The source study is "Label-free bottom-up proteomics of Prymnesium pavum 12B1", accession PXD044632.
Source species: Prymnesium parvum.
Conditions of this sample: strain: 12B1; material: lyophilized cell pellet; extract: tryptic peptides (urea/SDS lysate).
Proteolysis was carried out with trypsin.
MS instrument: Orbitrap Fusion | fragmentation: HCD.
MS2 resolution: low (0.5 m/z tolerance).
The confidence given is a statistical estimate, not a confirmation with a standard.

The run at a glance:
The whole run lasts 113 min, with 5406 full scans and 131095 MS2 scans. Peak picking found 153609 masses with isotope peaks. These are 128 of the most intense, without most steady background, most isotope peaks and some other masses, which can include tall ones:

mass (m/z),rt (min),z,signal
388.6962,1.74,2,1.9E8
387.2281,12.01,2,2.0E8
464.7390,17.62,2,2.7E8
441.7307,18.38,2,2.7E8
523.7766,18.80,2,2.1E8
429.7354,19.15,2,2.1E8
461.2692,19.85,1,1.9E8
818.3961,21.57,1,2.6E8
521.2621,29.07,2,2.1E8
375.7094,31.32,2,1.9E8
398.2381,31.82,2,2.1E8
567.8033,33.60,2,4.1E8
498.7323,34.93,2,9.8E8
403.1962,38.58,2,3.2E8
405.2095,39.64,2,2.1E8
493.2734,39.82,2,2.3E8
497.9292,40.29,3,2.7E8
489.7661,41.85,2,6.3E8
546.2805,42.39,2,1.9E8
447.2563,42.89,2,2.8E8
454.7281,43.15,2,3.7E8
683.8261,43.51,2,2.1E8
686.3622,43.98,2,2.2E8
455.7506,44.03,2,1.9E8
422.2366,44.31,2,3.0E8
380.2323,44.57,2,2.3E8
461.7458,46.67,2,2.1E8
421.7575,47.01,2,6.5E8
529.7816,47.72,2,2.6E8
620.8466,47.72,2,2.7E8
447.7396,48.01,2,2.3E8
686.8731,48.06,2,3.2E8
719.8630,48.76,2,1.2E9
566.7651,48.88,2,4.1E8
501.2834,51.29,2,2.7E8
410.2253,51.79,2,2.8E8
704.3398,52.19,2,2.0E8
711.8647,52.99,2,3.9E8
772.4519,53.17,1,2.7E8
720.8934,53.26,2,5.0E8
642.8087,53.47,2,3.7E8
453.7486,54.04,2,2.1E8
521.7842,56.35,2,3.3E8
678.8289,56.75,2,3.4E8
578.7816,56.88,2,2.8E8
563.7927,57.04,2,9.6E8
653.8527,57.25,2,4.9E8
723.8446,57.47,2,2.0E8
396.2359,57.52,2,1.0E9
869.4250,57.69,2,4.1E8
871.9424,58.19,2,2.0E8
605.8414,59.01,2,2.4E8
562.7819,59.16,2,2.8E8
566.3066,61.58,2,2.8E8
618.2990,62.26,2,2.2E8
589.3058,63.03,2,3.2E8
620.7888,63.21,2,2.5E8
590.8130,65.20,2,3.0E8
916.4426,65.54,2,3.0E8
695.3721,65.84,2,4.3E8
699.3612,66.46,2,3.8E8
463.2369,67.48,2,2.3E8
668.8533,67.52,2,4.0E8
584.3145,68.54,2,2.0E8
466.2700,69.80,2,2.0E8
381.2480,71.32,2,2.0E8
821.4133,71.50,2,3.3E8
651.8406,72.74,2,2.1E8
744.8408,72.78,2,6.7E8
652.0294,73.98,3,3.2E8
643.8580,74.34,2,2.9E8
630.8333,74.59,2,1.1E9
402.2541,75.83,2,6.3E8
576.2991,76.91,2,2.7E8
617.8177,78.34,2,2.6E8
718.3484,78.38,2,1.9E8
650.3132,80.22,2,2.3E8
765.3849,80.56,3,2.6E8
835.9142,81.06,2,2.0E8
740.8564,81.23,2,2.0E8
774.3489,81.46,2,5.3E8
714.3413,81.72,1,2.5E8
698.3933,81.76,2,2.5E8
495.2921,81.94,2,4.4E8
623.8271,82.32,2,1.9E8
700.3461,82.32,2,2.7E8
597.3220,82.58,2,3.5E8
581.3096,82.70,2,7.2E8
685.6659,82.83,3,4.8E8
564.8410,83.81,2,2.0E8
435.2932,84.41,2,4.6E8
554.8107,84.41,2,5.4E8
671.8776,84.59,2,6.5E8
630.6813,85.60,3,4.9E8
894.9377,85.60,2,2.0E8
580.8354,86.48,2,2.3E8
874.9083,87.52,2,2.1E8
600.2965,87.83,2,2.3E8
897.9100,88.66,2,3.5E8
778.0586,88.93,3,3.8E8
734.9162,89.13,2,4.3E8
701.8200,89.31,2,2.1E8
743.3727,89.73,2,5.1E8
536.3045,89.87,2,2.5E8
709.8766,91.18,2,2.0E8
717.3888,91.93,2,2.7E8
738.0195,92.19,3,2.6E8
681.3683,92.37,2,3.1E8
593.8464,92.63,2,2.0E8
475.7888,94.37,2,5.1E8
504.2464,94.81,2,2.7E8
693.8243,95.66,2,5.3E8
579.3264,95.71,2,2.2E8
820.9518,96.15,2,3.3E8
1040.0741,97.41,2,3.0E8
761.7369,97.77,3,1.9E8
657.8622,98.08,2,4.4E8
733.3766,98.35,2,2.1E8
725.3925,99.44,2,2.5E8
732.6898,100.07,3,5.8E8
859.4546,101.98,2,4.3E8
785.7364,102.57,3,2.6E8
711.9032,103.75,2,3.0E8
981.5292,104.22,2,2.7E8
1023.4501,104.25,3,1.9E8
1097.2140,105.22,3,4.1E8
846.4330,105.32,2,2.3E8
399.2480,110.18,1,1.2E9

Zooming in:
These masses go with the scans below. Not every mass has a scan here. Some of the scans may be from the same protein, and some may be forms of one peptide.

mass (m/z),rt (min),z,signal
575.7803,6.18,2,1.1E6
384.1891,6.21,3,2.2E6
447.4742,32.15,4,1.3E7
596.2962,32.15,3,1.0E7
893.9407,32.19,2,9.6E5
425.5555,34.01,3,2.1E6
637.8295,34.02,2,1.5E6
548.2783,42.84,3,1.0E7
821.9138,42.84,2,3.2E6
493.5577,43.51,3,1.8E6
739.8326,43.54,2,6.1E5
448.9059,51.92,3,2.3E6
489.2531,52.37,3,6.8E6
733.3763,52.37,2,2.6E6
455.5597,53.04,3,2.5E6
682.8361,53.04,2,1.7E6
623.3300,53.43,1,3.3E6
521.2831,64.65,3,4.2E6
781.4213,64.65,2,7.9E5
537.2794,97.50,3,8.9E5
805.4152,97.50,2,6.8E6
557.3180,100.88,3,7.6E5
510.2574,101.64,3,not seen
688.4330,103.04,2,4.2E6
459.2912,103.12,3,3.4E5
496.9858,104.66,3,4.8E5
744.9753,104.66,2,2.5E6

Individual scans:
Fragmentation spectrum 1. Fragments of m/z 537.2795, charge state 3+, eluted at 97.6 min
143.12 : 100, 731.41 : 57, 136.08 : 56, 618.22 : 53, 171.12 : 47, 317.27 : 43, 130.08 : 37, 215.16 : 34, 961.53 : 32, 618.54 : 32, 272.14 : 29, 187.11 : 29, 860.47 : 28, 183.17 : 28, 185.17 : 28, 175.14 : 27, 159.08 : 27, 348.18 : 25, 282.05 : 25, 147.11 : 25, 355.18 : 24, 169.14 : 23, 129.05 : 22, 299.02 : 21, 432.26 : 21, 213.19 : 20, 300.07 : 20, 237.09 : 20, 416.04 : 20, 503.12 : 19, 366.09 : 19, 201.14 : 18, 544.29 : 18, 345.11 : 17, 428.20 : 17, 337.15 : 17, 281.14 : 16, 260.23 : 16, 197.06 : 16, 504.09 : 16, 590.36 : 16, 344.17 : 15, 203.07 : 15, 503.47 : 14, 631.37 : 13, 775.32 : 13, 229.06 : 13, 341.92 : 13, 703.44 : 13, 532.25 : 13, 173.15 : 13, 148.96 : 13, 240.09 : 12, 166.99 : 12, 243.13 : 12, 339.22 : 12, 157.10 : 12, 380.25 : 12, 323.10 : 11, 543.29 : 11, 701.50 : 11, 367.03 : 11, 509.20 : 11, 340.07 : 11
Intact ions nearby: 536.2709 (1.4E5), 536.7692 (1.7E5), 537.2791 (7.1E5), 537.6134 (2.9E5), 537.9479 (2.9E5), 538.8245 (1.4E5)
Assignment: AVTTYLTELDADGLK
Estimated probability: 0.99
Ions assigned:
147.11	y1
260.23	y2
317.27	y3
159.08	y3^2
432.26	y4
618.22	y6
731.41	y7
860.47	y8
961.53	y9
171.12	b2
272.14	b3
130.08	y1-NH3
355.18	b4-H2O
631.37	b6-H2O
143.12	a2
136.08	imm. Y

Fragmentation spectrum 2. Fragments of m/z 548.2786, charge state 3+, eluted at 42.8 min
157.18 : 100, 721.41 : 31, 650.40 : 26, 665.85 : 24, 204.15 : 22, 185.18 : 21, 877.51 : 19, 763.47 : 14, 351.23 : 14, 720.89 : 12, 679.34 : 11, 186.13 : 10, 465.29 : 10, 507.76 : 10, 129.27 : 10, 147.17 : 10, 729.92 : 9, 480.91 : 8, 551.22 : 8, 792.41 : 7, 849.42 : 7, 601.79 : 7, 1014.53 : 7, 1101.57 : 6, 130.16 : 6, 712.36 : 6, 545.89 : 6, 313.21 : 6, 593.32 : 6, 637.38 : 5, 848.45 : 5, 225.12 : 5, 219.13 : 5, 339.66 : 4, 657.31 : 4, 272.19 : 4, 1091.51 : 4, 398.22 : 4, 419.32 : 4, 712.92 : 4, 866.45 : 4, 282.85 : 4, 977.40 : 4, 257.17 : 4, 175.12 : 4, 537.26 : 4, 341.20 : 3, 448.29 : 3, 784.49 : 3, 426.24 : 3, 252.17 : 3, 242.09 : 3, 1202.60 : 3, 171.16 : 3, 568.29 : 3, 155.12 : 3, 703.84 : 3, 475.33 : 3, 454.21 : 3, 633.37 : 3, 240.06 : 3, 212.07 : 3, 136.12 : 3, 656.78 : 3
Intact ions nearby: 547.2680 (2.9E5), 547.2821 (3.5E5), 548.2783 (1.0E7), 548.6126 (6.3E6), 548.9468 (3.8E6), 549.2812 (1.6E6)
Assignment: AIQGATSHNLGQNFGK
Estimated probability: 0.99
Ions assigned:
147.17	y1
204.15	y2
351.23	y3
465.29	y4
593.32	y5
650.40	y6
763.47	y7
877.51	y8
1014.53	y9
507.76	y9^2
1101.57	y10
551.22	y10^2
1202.60	y11
601.79	y11^2
637.38	y12^2
665.85	y13^2
729.92	y14^2
185.18	b2
313.21	b3
448.29	y4-NH3
633.37	y6-NH3
157.18	a2

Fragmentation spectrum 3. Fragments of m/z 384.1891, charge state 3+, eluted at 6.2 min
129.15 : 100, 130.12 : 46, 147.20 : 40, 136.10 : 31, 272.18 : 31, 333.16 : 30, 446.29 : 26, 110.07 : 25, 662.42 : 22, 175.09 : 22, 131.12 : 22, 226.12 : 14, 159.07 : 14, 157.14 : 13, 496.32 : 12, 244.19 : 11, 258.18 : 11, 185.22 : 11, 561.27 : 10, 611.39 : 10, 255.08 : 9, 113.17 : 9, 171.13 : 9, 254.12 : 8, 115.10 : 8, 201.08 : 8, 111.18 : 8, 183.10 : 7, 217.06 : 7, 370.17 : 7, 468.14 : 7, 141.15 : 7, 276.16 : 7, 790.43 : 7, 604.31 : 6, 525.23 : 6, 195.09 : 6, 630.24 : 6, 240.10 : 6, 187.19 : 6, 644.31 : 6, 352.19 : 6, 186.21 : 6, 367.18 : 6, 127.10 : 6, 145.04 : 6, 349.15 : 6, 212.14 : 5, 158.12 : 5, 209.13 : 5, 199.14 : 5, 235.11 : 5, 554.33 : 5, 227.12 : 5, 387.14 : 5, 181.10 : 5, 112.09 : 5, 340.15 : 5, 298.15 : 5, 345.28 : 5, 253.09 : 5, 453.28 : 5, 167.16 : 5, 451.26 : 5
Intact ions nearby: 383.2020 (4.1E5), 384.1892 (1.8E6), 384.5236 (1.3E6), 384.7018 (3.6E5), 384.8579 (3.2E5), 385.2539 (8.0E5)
Assignment: TGSDKTDIGEK
Estimated probability: 0.99
Ions assigned:
147.20	y1
276.16	y2
333.16	y3
446.29	y4
561.27	y5
662.42	y6
790.43	y7
453.28	y8^2
525.23	y10^2
159.07	b2
129.15	y1-H2O
258.18	y2-H2O
272.18	y5-H2O^2

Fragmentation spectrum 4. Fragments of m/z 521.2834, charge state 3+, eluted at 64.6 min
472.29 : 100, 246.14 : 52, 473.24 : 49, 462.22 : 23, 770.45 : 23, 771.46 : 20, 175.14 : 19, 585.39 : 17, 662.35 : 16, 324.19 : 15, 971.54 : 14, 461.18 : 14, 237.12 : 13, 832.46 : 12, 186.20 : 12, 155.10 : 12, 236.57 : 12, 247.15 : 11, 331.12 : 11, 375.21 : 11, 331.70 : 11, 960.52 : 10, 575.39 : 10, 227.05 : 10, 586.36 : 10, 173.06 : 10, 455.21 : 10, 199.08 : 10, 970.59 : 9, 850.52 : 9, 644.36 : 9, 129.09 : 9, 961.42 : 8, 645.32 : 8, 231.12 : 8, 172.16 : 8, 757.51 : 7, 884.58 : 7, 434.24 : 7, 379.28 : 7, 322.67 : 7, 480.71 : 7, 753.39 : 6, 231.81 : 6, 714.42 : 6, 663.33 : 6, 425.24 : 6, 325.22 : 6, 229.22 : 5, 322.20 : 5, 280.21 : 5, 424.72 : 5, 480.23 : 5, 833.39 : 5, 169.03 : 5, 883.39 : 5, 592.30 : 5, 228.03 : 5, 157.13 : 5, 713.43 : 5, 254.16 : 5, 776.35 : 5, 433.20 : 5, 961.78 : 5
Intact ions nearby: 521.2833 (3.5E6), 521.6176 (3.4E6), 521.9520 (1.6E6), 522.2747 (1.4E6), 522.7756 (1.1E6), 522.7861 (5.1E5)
Assignment: QAAAHLSLGQLPEAR
Estimated probability: 0.99
Ions assigned:
175.14	y1
246.14	y2
375.21	y3
472.29	y4
585.39	y5
713.43	y6
770.45	y7
883.39	y8
970.59	y9
592.30	b6
425.24	b9^2
157.13	y1-H2O
229.22	y2-NH3
753.39	y7-NH3
254.16	b3-NH3
324.19	b4-H2O
461.18	b5-H2O
462.22	b5-NH3
575.39	b6-NH3
662.35	b7-NH3
832.46	b9-NH3
960.52	b10-NH3
172.16	a2
455.21	y4-NH3 or y13^3
663.33	b7-NH3 isotope
833.39	b9-NH3 isotope

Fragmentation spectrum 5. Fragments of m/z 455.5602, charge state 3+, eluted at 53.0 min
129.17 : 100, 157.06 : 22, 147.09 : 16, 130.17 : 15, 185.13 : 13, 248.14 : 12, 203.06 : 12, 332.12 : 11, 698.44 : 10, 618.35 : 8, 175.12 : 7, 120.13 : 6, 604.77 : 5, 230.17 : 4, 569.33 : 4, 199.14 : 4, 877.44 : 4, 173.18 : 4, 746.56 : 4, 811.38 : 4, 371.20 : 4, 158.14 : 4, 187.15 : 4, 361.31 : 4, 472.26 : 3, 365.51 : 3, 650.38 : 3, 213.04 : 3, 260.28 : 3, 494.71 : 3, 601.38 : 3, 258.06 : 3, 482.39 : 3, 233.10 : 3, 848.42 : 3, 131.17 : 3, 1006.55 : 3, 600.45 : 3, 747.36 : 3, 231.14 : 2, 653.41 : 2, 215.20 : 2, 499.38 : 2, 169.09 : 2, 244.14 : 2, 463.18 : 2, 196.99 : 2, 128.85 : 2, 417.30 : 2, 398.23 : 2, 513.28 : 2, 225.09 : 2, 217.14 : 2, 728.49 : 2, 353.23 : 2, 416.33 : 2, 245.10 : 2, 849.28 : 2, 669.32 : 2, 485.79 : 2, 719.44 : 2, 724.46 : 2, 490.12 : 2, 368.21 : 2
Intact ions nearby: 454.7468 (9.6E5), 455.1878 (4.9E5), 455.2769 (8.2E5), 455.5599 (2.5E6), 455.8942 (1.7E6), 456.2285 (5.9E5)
Assignment: GVSDEMKQELTK
Estimated probability: 0.99
Ions assigned:
147.09	y1
248.14	y2
361.31	y3
618.35	y5
746.56	y6
877.44	y7
1006.55	y8
604.77	y10^2
157.06	b2
244.14	b3
230.17	y2-H2O
472.26	y4-H2O
129.17	a2 or y1-H2O

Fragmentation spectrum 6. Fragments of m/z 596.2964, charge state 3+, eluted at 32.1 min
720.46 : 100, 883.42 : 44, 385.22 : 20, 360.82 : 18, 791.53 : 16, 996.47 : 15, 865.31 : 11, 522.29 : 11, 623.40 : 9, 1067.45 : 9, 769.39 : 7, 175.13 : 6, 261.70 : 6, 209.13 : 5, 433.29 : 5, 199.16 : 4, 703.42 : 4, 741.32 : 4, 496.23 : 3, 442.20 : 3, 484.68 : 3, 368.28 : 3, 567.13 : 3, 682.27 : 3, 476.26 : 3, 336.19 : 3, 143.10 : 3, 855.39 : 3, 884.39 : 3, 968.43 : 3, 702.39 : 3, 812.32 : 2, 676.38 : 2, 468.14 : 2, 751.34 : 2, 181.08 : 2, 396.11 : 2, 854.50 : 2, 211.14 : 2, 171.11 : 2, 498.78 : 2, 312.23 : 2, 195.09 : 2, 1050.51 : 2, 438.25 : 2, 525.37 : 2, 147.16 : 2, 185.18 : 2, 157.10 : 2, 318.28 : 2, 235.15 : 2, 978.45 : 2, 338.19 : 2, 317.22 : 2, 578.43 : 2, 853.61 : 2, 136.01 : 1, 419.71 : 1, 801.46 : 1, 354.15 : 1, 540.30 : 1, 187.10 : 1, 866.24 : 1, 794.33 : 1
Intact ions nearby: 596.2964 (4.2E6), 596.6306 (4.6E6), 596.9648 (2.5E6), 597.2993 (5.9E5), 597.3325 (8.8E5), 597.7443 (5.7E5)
Assignment: AATDHADSNLAPTHPIR
Estimated probability: 0.99
Ions assigned:
175.13	y1
385.22	y3
522.29	y4
261.70	y4^2
623.40	y5
720.46	y6
360.82	y6^2
791.53	y7
143.10	b2
496.23	b5
682.27	b7
769.39	b8
883.42	b9
442.20	b9^2
996.47	b10
1067.45	b11
368.28	y3-NH3
703.42	y6-NH3
751.34	b8-H2O
865.31	b9-H2O
433.29	b9-H2O^2
866.24	b9-H2O isotope
884.39	b9 isotope

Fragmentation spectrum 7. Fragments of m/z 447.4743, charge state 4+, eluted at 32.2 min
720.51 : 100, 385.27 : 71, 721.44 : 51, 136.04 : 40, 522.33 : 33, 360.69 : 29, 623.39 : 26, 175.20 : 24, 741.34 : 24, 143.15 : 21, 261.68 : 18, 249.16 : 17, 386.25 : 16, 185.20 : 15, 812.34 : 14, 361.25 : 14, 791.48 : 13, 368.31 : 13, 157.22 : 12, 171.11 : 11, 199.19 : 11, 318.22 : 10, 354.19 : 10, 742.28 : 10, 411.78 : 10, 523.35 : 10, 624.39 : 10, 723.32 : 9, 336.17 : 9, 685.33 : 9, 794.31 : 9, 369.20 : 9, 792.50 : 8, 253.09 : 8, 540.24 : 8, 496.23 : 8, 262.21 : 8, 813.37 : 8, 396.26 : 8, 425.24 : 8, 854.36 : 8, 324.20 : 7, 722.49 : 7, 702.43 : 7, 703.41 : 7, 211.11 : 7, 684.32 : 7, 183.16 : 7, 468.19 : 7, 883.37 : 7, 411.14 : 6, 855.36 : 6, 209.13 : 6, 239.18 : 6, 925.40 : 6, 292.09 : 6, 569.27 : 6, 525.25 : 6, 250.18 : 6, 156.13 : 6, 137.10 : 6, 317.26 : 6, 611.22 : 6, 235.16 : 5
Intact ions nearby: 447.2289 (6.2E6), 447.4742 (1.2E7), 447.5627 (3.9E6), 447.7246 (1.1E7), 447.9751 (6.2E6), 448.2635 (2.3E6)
Same neutral mass as scan 6, at another charge and at about the same time. The peaks in common include that scan's b9, y1, y3, y4, y4^2, y5, y6 and y7.
Assignment: AATDHADSNLAPTHPIR
Estimated probability: 0.99
Ions assigned:
175.20	y1
385.27	y3
522.33	y4
261.68	y4^2
623.39	y5
720.51	y6
791.48	y7
396.26	y7^2
143.15	b2
496.23	b5
883.37	b9
157.22	y1-H2O
525.25	b11-H2O^2
741.34	b15-H2O^2 or a8
386.25	y3 isotope
523.35	y4 isotope
624.39	y5 isotope
721.44	y6 isotope
792.50	y7 isotope

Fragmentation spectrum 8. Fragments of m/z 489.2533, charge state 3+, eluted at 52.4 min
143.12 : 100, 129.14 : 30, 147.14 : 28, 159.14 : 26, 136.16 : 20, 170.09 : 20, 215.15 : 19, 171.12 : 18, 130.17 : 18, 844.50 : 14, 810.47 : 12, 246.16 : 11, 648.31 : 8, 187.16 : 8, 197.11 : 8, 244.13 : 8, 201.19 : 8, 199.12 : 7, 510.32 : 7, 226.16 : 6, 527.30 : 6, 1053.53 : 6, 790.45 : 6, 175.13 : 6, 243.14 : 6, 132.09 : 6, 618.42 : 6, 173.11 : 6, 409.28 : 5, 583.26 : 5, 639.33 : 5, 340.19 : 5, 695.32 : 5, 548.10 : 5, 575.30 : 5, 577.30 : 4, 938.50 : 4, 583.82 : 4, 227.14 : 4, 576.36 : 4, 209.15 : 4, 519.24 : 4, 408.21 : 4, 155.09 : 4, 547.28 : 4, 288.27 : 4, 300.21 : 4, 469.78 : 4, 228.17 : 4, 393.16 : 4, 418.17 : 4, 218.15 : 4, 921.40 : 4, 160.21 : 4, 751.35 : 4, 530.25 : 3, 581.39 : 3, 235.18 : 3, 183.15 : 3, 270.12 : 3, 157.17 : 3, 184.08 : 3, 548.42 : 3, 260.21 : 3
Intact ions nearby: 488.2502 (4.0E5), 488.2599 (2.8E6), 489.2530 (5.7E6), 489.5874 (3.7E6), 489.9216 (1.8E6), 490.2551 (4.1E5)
Assignment: GLELDKDNATYVK
Estimated probability: 0.99
Ions assigned:
147.14	y1
246.16	y2
409.28	y3
581.39	y5
695.32	y6
810.47	y7
1053.53	y9
527.30	y9^2
583.82	y10^2
648.31	y11^2
300.21	b3
129.14	y1-H2O
143.12	a2
136.16	imm. Y

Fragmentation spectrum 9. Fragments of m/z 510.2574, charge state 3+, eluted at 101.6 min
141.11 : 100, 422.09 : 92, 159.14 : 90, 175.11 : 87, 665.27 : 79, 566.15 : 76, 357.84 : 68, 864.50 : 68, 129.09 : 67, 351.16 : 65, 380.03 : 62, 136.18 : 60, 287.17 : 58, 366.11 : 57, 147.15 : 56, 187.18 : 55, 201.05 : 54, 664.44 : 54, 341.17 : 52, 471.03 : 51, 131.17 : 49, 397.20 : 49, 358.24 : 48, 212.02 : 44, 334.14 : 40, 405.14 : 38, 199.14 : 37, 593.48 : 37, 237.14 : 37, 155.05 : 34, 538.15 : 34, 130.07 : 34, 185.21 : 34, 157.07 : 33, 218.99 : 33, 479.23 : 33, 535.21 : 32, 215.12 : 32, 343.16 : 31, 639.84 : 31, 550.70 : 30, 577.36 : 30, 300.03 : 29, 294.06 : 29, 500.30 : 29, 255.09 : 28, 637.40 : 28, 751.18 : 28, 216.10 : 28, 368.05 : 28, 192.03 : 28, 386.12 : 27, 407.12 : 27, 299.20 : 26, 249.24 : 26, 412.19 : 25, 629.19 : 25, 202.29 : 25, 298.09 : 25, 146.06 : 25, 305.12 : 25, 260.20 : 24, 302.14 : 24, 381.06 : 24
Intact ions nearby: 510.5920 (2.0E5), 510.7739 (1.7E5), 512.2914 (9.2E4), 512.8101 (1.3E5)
Assignment: ADLEHVLSEIAGM[+15.9949]K
Estimated probability: 0.99
Ions assigned:
147.15	y1
294.06	y2
351.16	y3
422.09	y4
535.21	y5
664.44	y6
751.18	y7
864.50	y8
550.70	y10^2
187.18	b2
300.03	b3
566.15	b5
665.27	b6
129.09	y1-H2O
159.14	a2
637.40	a6

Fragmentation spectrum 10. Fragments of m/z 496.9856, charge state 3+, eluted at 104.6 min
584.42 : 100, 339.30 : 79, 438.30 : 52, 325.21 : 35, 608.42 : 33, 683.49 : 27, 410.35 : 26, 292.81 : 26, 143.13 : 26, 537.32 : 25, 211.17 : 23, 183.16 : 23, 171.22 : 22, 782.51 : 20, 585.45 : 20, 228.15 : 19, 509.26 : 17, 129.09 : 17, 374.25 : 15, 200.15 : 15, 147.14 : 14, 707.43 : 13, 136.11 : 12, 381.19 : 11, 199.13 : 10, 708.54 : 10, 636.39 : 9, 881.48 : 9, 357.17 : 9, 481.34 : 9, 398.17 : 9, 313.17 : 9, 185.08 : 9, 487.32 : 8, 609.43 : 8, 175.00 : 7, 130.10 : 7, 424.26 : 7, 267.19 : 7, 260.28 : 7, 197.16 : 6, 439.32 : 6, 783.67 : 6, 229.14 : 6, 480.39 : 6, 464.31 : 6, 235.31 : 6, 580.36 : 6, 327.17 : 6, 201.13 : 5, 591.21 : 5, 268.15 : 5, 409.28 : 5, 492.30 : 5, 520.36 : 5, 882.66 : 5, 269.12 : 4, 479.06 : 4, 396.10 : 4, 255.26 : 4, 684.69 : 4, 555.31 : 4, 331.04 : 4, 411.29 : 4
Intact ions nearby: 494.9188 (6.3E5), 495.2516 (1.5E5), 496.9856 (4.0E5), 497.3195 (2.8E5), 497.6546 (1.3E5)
Assignment: VAPLQVVVVPINLK
Estimated probability: 0.99
Ions assigned:
147.14	y1
260.28	y2
374.25	y3
487.32	y4
584.42	y5
292.81	y5^2
683.49	y6
782.51	y7
881.48	y8
171.22	b2
381.19	b4
509.26	b5
608.42	b6
707.43	b7
129.09	y1-H2O
492.30	b5-NH3
143.13	a2
481.34	a5
580.36	a6
585.45	y5 isotope
609.43	b6 isotope
783.67	y7 isotope
882.66	y8 isotope

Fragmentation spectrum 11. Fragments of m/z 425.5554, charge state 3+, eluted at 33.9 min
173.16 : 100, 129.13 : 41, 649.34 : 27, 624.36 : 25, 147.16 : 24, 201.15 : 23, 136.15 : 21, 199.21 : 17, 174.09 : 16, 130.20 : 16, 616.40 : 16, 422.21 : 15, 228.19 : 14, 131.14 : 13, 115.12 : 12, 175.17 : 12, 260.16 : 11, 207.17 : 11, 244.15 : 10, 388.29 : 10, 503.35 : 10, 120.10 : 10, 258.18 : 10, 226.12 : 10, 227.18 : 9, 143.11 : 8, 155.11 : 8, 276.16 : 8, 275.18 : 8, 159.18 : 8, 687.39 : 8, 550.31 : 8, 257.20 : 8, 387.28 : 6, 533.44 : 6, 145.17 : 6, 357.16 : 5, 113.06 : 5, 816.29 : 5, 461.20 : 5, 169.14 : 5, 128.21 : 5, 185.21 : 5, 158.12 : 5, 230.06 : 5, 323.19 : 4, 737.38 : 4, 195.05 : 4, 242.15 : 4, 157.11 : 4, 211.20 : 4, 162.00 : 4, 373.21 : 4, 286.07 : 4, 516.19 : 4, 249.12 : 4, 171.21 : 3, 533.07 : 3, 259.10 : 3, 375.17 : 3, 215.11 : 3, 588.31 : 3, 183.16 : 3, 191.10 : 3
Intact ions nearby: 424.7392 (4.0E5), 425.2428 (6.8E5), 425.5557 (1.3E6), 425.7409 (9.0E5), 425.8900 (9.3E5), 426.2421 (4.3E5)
Assignment: ASGDKEALDGALK
Estimated probability: 0.90
Ions assigned:
147.16	y1
260.16	y2
388.29	y4
503.35	y5
616.40	y6
687.39	y7
159.18	b2
588.31	b6
129.13	y1-H2O

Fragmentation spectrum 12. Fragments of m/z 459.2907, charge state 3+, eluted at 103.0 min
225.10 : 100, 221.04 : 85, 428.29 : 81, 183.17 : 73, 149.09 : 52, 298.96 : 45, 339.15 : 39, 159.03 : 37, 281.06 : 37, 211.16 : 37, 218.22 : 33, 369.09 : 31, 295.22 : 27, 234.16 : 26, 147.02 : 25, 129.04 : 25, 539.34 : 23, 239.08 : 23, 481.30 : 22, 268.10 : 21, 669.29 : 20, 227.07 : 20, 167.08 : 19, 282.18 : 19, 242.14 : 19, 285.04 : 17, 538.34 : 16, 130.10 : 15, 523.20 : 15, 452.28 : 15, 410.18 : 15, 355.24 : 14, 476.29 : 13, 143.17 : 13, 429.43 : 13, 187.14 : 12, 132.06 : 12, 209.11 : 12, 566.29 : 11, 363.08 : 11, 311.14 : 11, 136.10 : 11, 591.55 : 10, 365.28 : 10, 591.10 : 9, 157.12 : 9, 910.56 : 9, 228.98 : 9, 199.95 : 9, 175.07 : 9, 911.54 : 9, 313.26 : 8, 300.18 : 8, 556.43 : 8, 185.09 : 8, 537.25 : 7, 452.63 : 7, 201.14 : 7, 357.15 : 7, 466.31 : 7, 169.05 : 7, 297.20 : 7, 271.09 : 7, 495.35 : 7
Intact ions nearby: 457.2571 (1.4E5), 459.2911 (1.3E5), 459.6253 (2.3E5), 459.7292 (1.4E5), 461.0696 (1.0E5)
Assignment: AALPIGAIIQPLAK
Estimated probability: 0.90
Ions assigned:
147.02	y1
218.22	y2
428.29	y4
556.43	y5
669.29	y6
910.56	y9
143.17	b2
466.31	b5
313.26	y3-H2O
538.34	y5-H2O
539.34	y5-NH3
495.35	a6
523.20	b6 or b11^2
429.43	y4 isotope

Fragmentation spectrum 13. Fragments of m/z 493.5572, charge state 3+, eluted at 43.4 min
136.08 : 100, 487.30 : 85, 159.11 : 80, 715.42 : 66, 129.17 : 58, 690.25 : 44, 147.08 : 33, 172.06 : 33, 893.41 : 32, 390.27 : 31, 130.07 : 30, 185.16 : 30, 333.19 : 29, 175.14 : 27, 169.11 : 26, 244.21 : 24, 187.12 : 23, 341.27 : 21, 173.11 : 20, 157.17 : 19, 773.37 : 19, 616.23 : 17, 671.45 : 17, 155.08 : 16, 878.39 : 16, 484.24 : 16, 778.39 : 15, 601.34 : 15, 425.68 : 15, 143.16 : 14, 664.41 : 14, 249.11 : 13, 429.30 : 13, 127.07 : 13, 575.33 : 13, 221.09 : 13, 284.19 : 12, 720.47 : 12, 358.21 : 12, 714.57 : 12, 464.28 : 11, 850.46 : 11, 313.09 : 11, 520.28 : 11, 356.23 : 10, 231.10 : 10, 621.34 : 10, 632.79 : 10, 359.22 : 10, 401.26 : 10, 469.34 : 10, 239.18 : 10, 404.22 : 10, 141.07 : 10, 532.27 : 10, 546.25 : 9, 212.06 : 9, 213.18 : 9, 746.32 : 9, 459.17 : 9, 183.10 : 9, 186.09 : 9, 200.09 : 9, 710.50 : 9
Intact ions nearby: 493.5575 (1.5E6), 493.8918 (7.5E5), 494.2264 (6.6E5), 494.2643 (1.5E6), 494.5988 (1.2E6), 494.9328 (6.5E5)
Assignment: VDDRDNYNPGWK
Estimated probability: 0.99
Ions assigned:
147.08	y1
333.19	y2
390.27	y3
487.30	y4
601.34	y5
575.33	y9^2
632.79	y10^2
690.25	y11^2
715.42	b6
358.21	b6^2
129.17	y1-H2O
187.12	a2
878.39	y7 or b7
136.08	imm. Y
159.11	imm. W

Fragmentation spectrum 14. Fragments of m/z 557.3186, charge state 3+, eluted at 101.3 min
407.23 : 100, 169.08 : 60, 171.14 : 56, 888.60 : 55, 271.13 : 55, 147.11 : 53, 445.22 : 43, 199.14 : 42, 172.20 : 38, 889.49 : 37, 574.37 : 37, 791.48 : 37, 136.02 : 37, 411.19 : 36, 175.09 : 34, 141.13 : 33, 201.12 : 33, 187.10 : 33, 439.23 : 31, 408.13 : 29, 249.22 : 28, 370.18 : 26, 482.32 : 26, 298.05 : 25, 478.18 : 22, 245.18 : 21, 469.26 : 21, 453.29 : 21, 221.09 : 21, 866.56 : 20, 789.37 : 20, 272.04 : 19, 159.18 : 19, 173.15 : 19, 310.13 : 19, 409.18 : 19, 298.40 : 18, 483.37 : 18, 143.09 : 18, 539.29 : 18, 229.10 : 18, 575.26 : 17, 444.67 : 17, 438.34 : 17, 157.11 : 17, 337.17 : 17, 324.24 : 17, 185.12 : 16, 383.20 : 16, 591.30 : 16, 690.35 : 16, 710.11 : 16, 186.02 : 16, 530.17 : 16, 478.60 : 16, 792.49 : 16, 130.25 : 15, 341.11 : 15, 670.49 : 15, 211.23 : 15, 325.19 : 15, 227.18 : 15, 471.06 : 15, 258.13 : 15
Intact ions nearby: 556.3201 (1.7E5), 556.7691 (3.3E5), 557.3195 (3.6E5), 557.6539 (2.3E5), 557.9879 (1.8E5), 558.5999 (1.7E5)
Assignment: VVNGVLSLPAEIAPYK
Estimated probability: 0.99
Ions assigned:
147.11	y1
310.13	y2
407.23	y3
478.18	y4
591.30	y5
791.48	y7
888.60	y8
445.22	y8^2
199.14	b2
370.18	b4
469.26	b5
171.14	a2
136.02	imm. Y
408.13	y3 isotope
792.49	y7 isotope
889.49	y8 isotope

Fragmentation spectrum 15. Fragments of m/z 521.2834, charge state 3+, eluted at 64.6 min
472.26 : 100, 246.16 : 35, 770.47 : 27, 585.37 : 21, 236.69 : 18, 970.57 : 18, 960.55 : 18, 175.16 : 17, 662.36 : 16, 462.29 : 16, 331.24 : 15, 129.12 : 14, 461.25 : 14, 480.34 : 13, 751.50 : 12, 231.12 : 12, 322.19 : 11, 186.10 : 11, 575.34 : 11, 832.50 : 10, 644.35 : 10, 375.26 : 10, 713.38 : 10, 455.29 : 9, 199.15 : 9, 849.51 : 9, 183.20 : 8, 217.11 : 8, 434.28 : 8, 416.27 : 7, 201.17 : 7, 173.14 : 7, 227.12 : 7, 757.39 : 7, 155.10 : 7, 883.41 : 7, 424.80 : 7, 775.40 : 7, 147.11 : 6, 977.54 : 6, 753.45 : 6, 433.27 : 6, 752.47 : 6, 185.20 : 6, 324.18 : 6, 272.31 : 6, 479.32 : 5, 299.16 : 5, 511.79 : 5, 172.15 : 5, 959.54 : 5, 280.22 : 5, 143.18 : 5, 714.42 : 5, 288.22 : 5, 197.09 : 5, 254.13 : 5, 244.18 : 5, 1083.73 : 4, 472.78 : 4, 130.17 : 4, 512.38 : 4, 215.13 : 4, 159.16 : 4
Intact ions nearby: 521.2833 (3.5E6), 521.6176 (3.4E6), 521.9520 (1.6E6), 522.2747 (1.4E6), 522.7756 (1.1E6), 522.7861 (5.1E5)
The same precursor as scan 4 and at about the same time. Recurring here: scan 4's y2, y3, y4, y5, y6, y7, y8 and y9.
Assignment: QAAAHLSLGQLPEAR
Estimated probability: 0.99
Ions assigned:
175.16	y1
246.16	y2
375.26	y3
472.26	y4
236.69	y4^2
585.37	y5
713.38	y6
770.47	y7
883.41	y8
970.57	y9
1083.73	y10
479.32	b5
849.51	b9
977.54	b10
753.45	y7-NH3
183.20	b2-NH3
254.13	b3-NH3
324.18	b4-H2O
461.25	b5-H2O
462.29	b5-NH3
575.34	b6-NH3
662.36	b7-NH3
331.24	b7-H2O^2
775.40	b8-NH3
832.50	b9-NH3
416.27	b9-H2O^2
959.54	b10-H2O
960.55	b10-NH3
480.34	b10-H2O^2
172.15	a2
455.29	y4-NH3 or y13^3
714.42	y6 isotope

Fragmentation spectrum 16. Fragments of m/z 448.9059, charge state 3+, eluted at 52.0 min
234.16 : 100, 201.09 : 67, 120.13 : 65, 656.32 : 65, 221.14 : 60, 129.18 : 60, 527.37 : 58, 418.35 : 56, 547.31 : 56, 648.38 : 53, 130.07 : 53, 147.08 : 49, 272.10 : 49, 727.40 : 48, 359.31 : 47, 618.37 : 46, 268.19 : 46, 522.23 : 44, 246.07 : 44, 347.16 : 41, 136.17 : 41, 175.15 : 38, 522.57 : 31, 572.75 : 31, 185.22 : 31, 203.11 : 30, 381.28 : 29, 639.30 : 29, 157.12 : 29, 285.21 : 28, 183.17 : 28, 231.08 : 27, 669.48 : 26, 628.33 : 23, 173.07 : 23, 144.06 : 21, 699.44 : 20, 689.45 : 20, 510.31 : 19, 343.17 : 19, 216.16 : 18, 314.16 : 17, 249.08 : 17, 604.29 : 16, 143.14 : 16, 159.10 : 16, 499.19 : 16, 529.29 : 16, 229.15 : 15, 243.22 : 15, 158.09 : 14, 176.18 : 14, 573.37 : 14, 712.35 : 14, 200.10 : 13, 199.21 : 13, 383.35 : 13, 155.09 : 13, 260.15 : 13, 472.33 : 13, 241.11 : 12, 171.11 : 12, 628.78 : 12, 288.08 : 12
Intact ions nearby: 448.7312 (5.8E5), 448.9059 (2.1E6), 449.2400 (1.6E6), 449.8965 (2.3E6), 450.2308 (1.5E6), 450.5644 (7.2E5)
Assignment: QRLEEAAEALSK
Estimated probability: 0.98
Ions assigned:
147.08	y1
234.16	y2
347.16	y3
418.35	y4
547.31	y5
618.37	y6
689.45	y7
285.21	b2
143.14	b2^2
527.37	b4
656.32	b5
727.40	b6
216.16	y2-H2O
529.29	y5-H2O
381.28	b3-NH3
510.31	b4-NH3
639.30	b5-NH3
628.33	a5

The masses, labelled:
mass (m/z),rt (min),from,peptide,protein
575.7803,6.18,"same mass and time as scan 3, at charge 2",TGSDKTDIGEK,14-3-3 domain-containing protein (A0AB34K6X7)
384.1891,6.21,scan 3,TGSDKTDIGEK,14-3-3 domain-containing protein (A0AB34K6X7)
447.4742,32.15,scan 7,AATDHADSNLAPTHPIR,14-3-3 domain-containing protein (A0AB34K6X7)
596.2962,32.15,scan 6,AATDHADSNLAPTHPIR,14-3-3 domain-containing protein (A0AB34K6X7)
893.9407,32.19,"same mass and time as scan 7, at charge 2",AATDHADSNLAPTHPIR,14-3-3 domain-containing protein (A0AB34K6X7)
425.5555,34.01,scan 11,ASGDKEALDGALK,glutamate--tRNA ligase (A0AB34JQQ0)
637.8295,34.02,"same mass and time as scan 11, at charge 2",ASGDKEALDGALK,glutamate--tRNA ligase (A0AB34JQQ0)
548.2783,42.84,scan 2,AIQGATSHNLGQNFGK,proline--tRNA ligase (A0AB34K5F4)
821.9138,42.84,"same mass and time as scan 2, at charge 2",AIQGATSHNLGQNFGK,proline--tRNA ligase (A0AB34K5F4)
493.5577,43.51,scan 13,VDDRDNYNPGWK,proline--tRNA ligase (A0AB34K5F4)
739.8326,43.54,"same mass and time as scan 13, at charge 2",VDDRDNYNPGWK,proline--tRNA ligase (A0AB34K5F4)
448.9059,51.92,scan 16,QRLEEAAEALSK,Clathrin light chain (A0AB34IZU8)
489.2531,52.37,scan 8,GLELDKDNATYVK,Uncharacterized protein (A0AB34J5M3)
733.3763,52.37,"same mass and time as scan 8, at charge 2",GLELDKDNATYVK,Uncharacterized protein (A0AB34J5M3)
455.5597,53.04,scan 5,GVSDEMKQELTK,glycine--tRNA ligase (A0AB34JPR1)
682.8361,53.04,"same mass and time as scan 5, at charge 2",GVSDEMKQELTK,glycine--tRNA ligase (A0AB34JPR1)
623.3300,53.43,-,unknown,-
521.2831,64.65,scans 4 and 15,QAAAHLSLGQLPEAR,Uncharacterized protein (A0AB34J5M3)
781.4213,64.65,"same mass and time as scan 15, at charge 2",QAAAHLSLGQLPEAR,Uncharacterized protein (A0AB34J5M3)
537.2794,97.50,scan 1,AVTTYLTELDADGLK,glycine--tRNA ligase (A0AB34JPR1)
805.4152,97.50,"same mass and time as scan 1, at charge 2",AVTTYLTELDADGLK,glycine--tRNA ligase (A0AB34JPR1)
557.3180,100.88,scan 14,VVNGVLSLPAEIAPYK,glycine--tRNA ligase (A0AB34JPR1)
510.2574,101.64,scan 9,ADLEHVLSEIAGM[+15.9949]K,Uncharacterized protein (A0AB34J5M3)
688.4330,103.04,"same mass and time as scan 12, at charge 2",AALPIGAIIQPLAK,Protein transport protein SEC24 (A0AB34ISS6)
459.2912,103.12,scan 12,AALPIGAIIQPLAK,Protein transport protein SEC24 (A0AB34ISS6)
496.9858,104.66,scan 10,VAPLQVVVVPINLK,proline--tRNA ligase (A0AB34K5F4)
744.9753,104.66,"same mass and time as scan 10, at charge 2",VAPLQVVVVPINLK,proline--tRNA ligase (A0AB34K5F4)

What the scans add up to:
- Scans 1, 5 and 14: 3 peptides of glycine--tRNA ligase (AB1Y20_018884, A0AB34JPR1). These scans cover residues 126-137, 411-425 and 517-532 of its 704 residues.
- Scans 2, 10 and 13: 3 peptides of proline--tRNA ligase (AB1Y20_000648, A0AB34K5F4). These scans cover residues 429-444, 517-530 and 557-568 of its 731 residues.
- Scans 3, 6 and 7: 2 peptides of 14-3-3 domain-containing protein (AB1Y20_000121, A0AB34K6X7). These scans cover residues 140-150 and 157-173 of its 241 residues.
- Scans 4, 8, 9 and 15: 3 peptides of Uncharacterized protein (AB1Y20_005325, A0AB34J5M3). These scans cover residues 644-656, 750-764 and 898-911 of its 919 residues.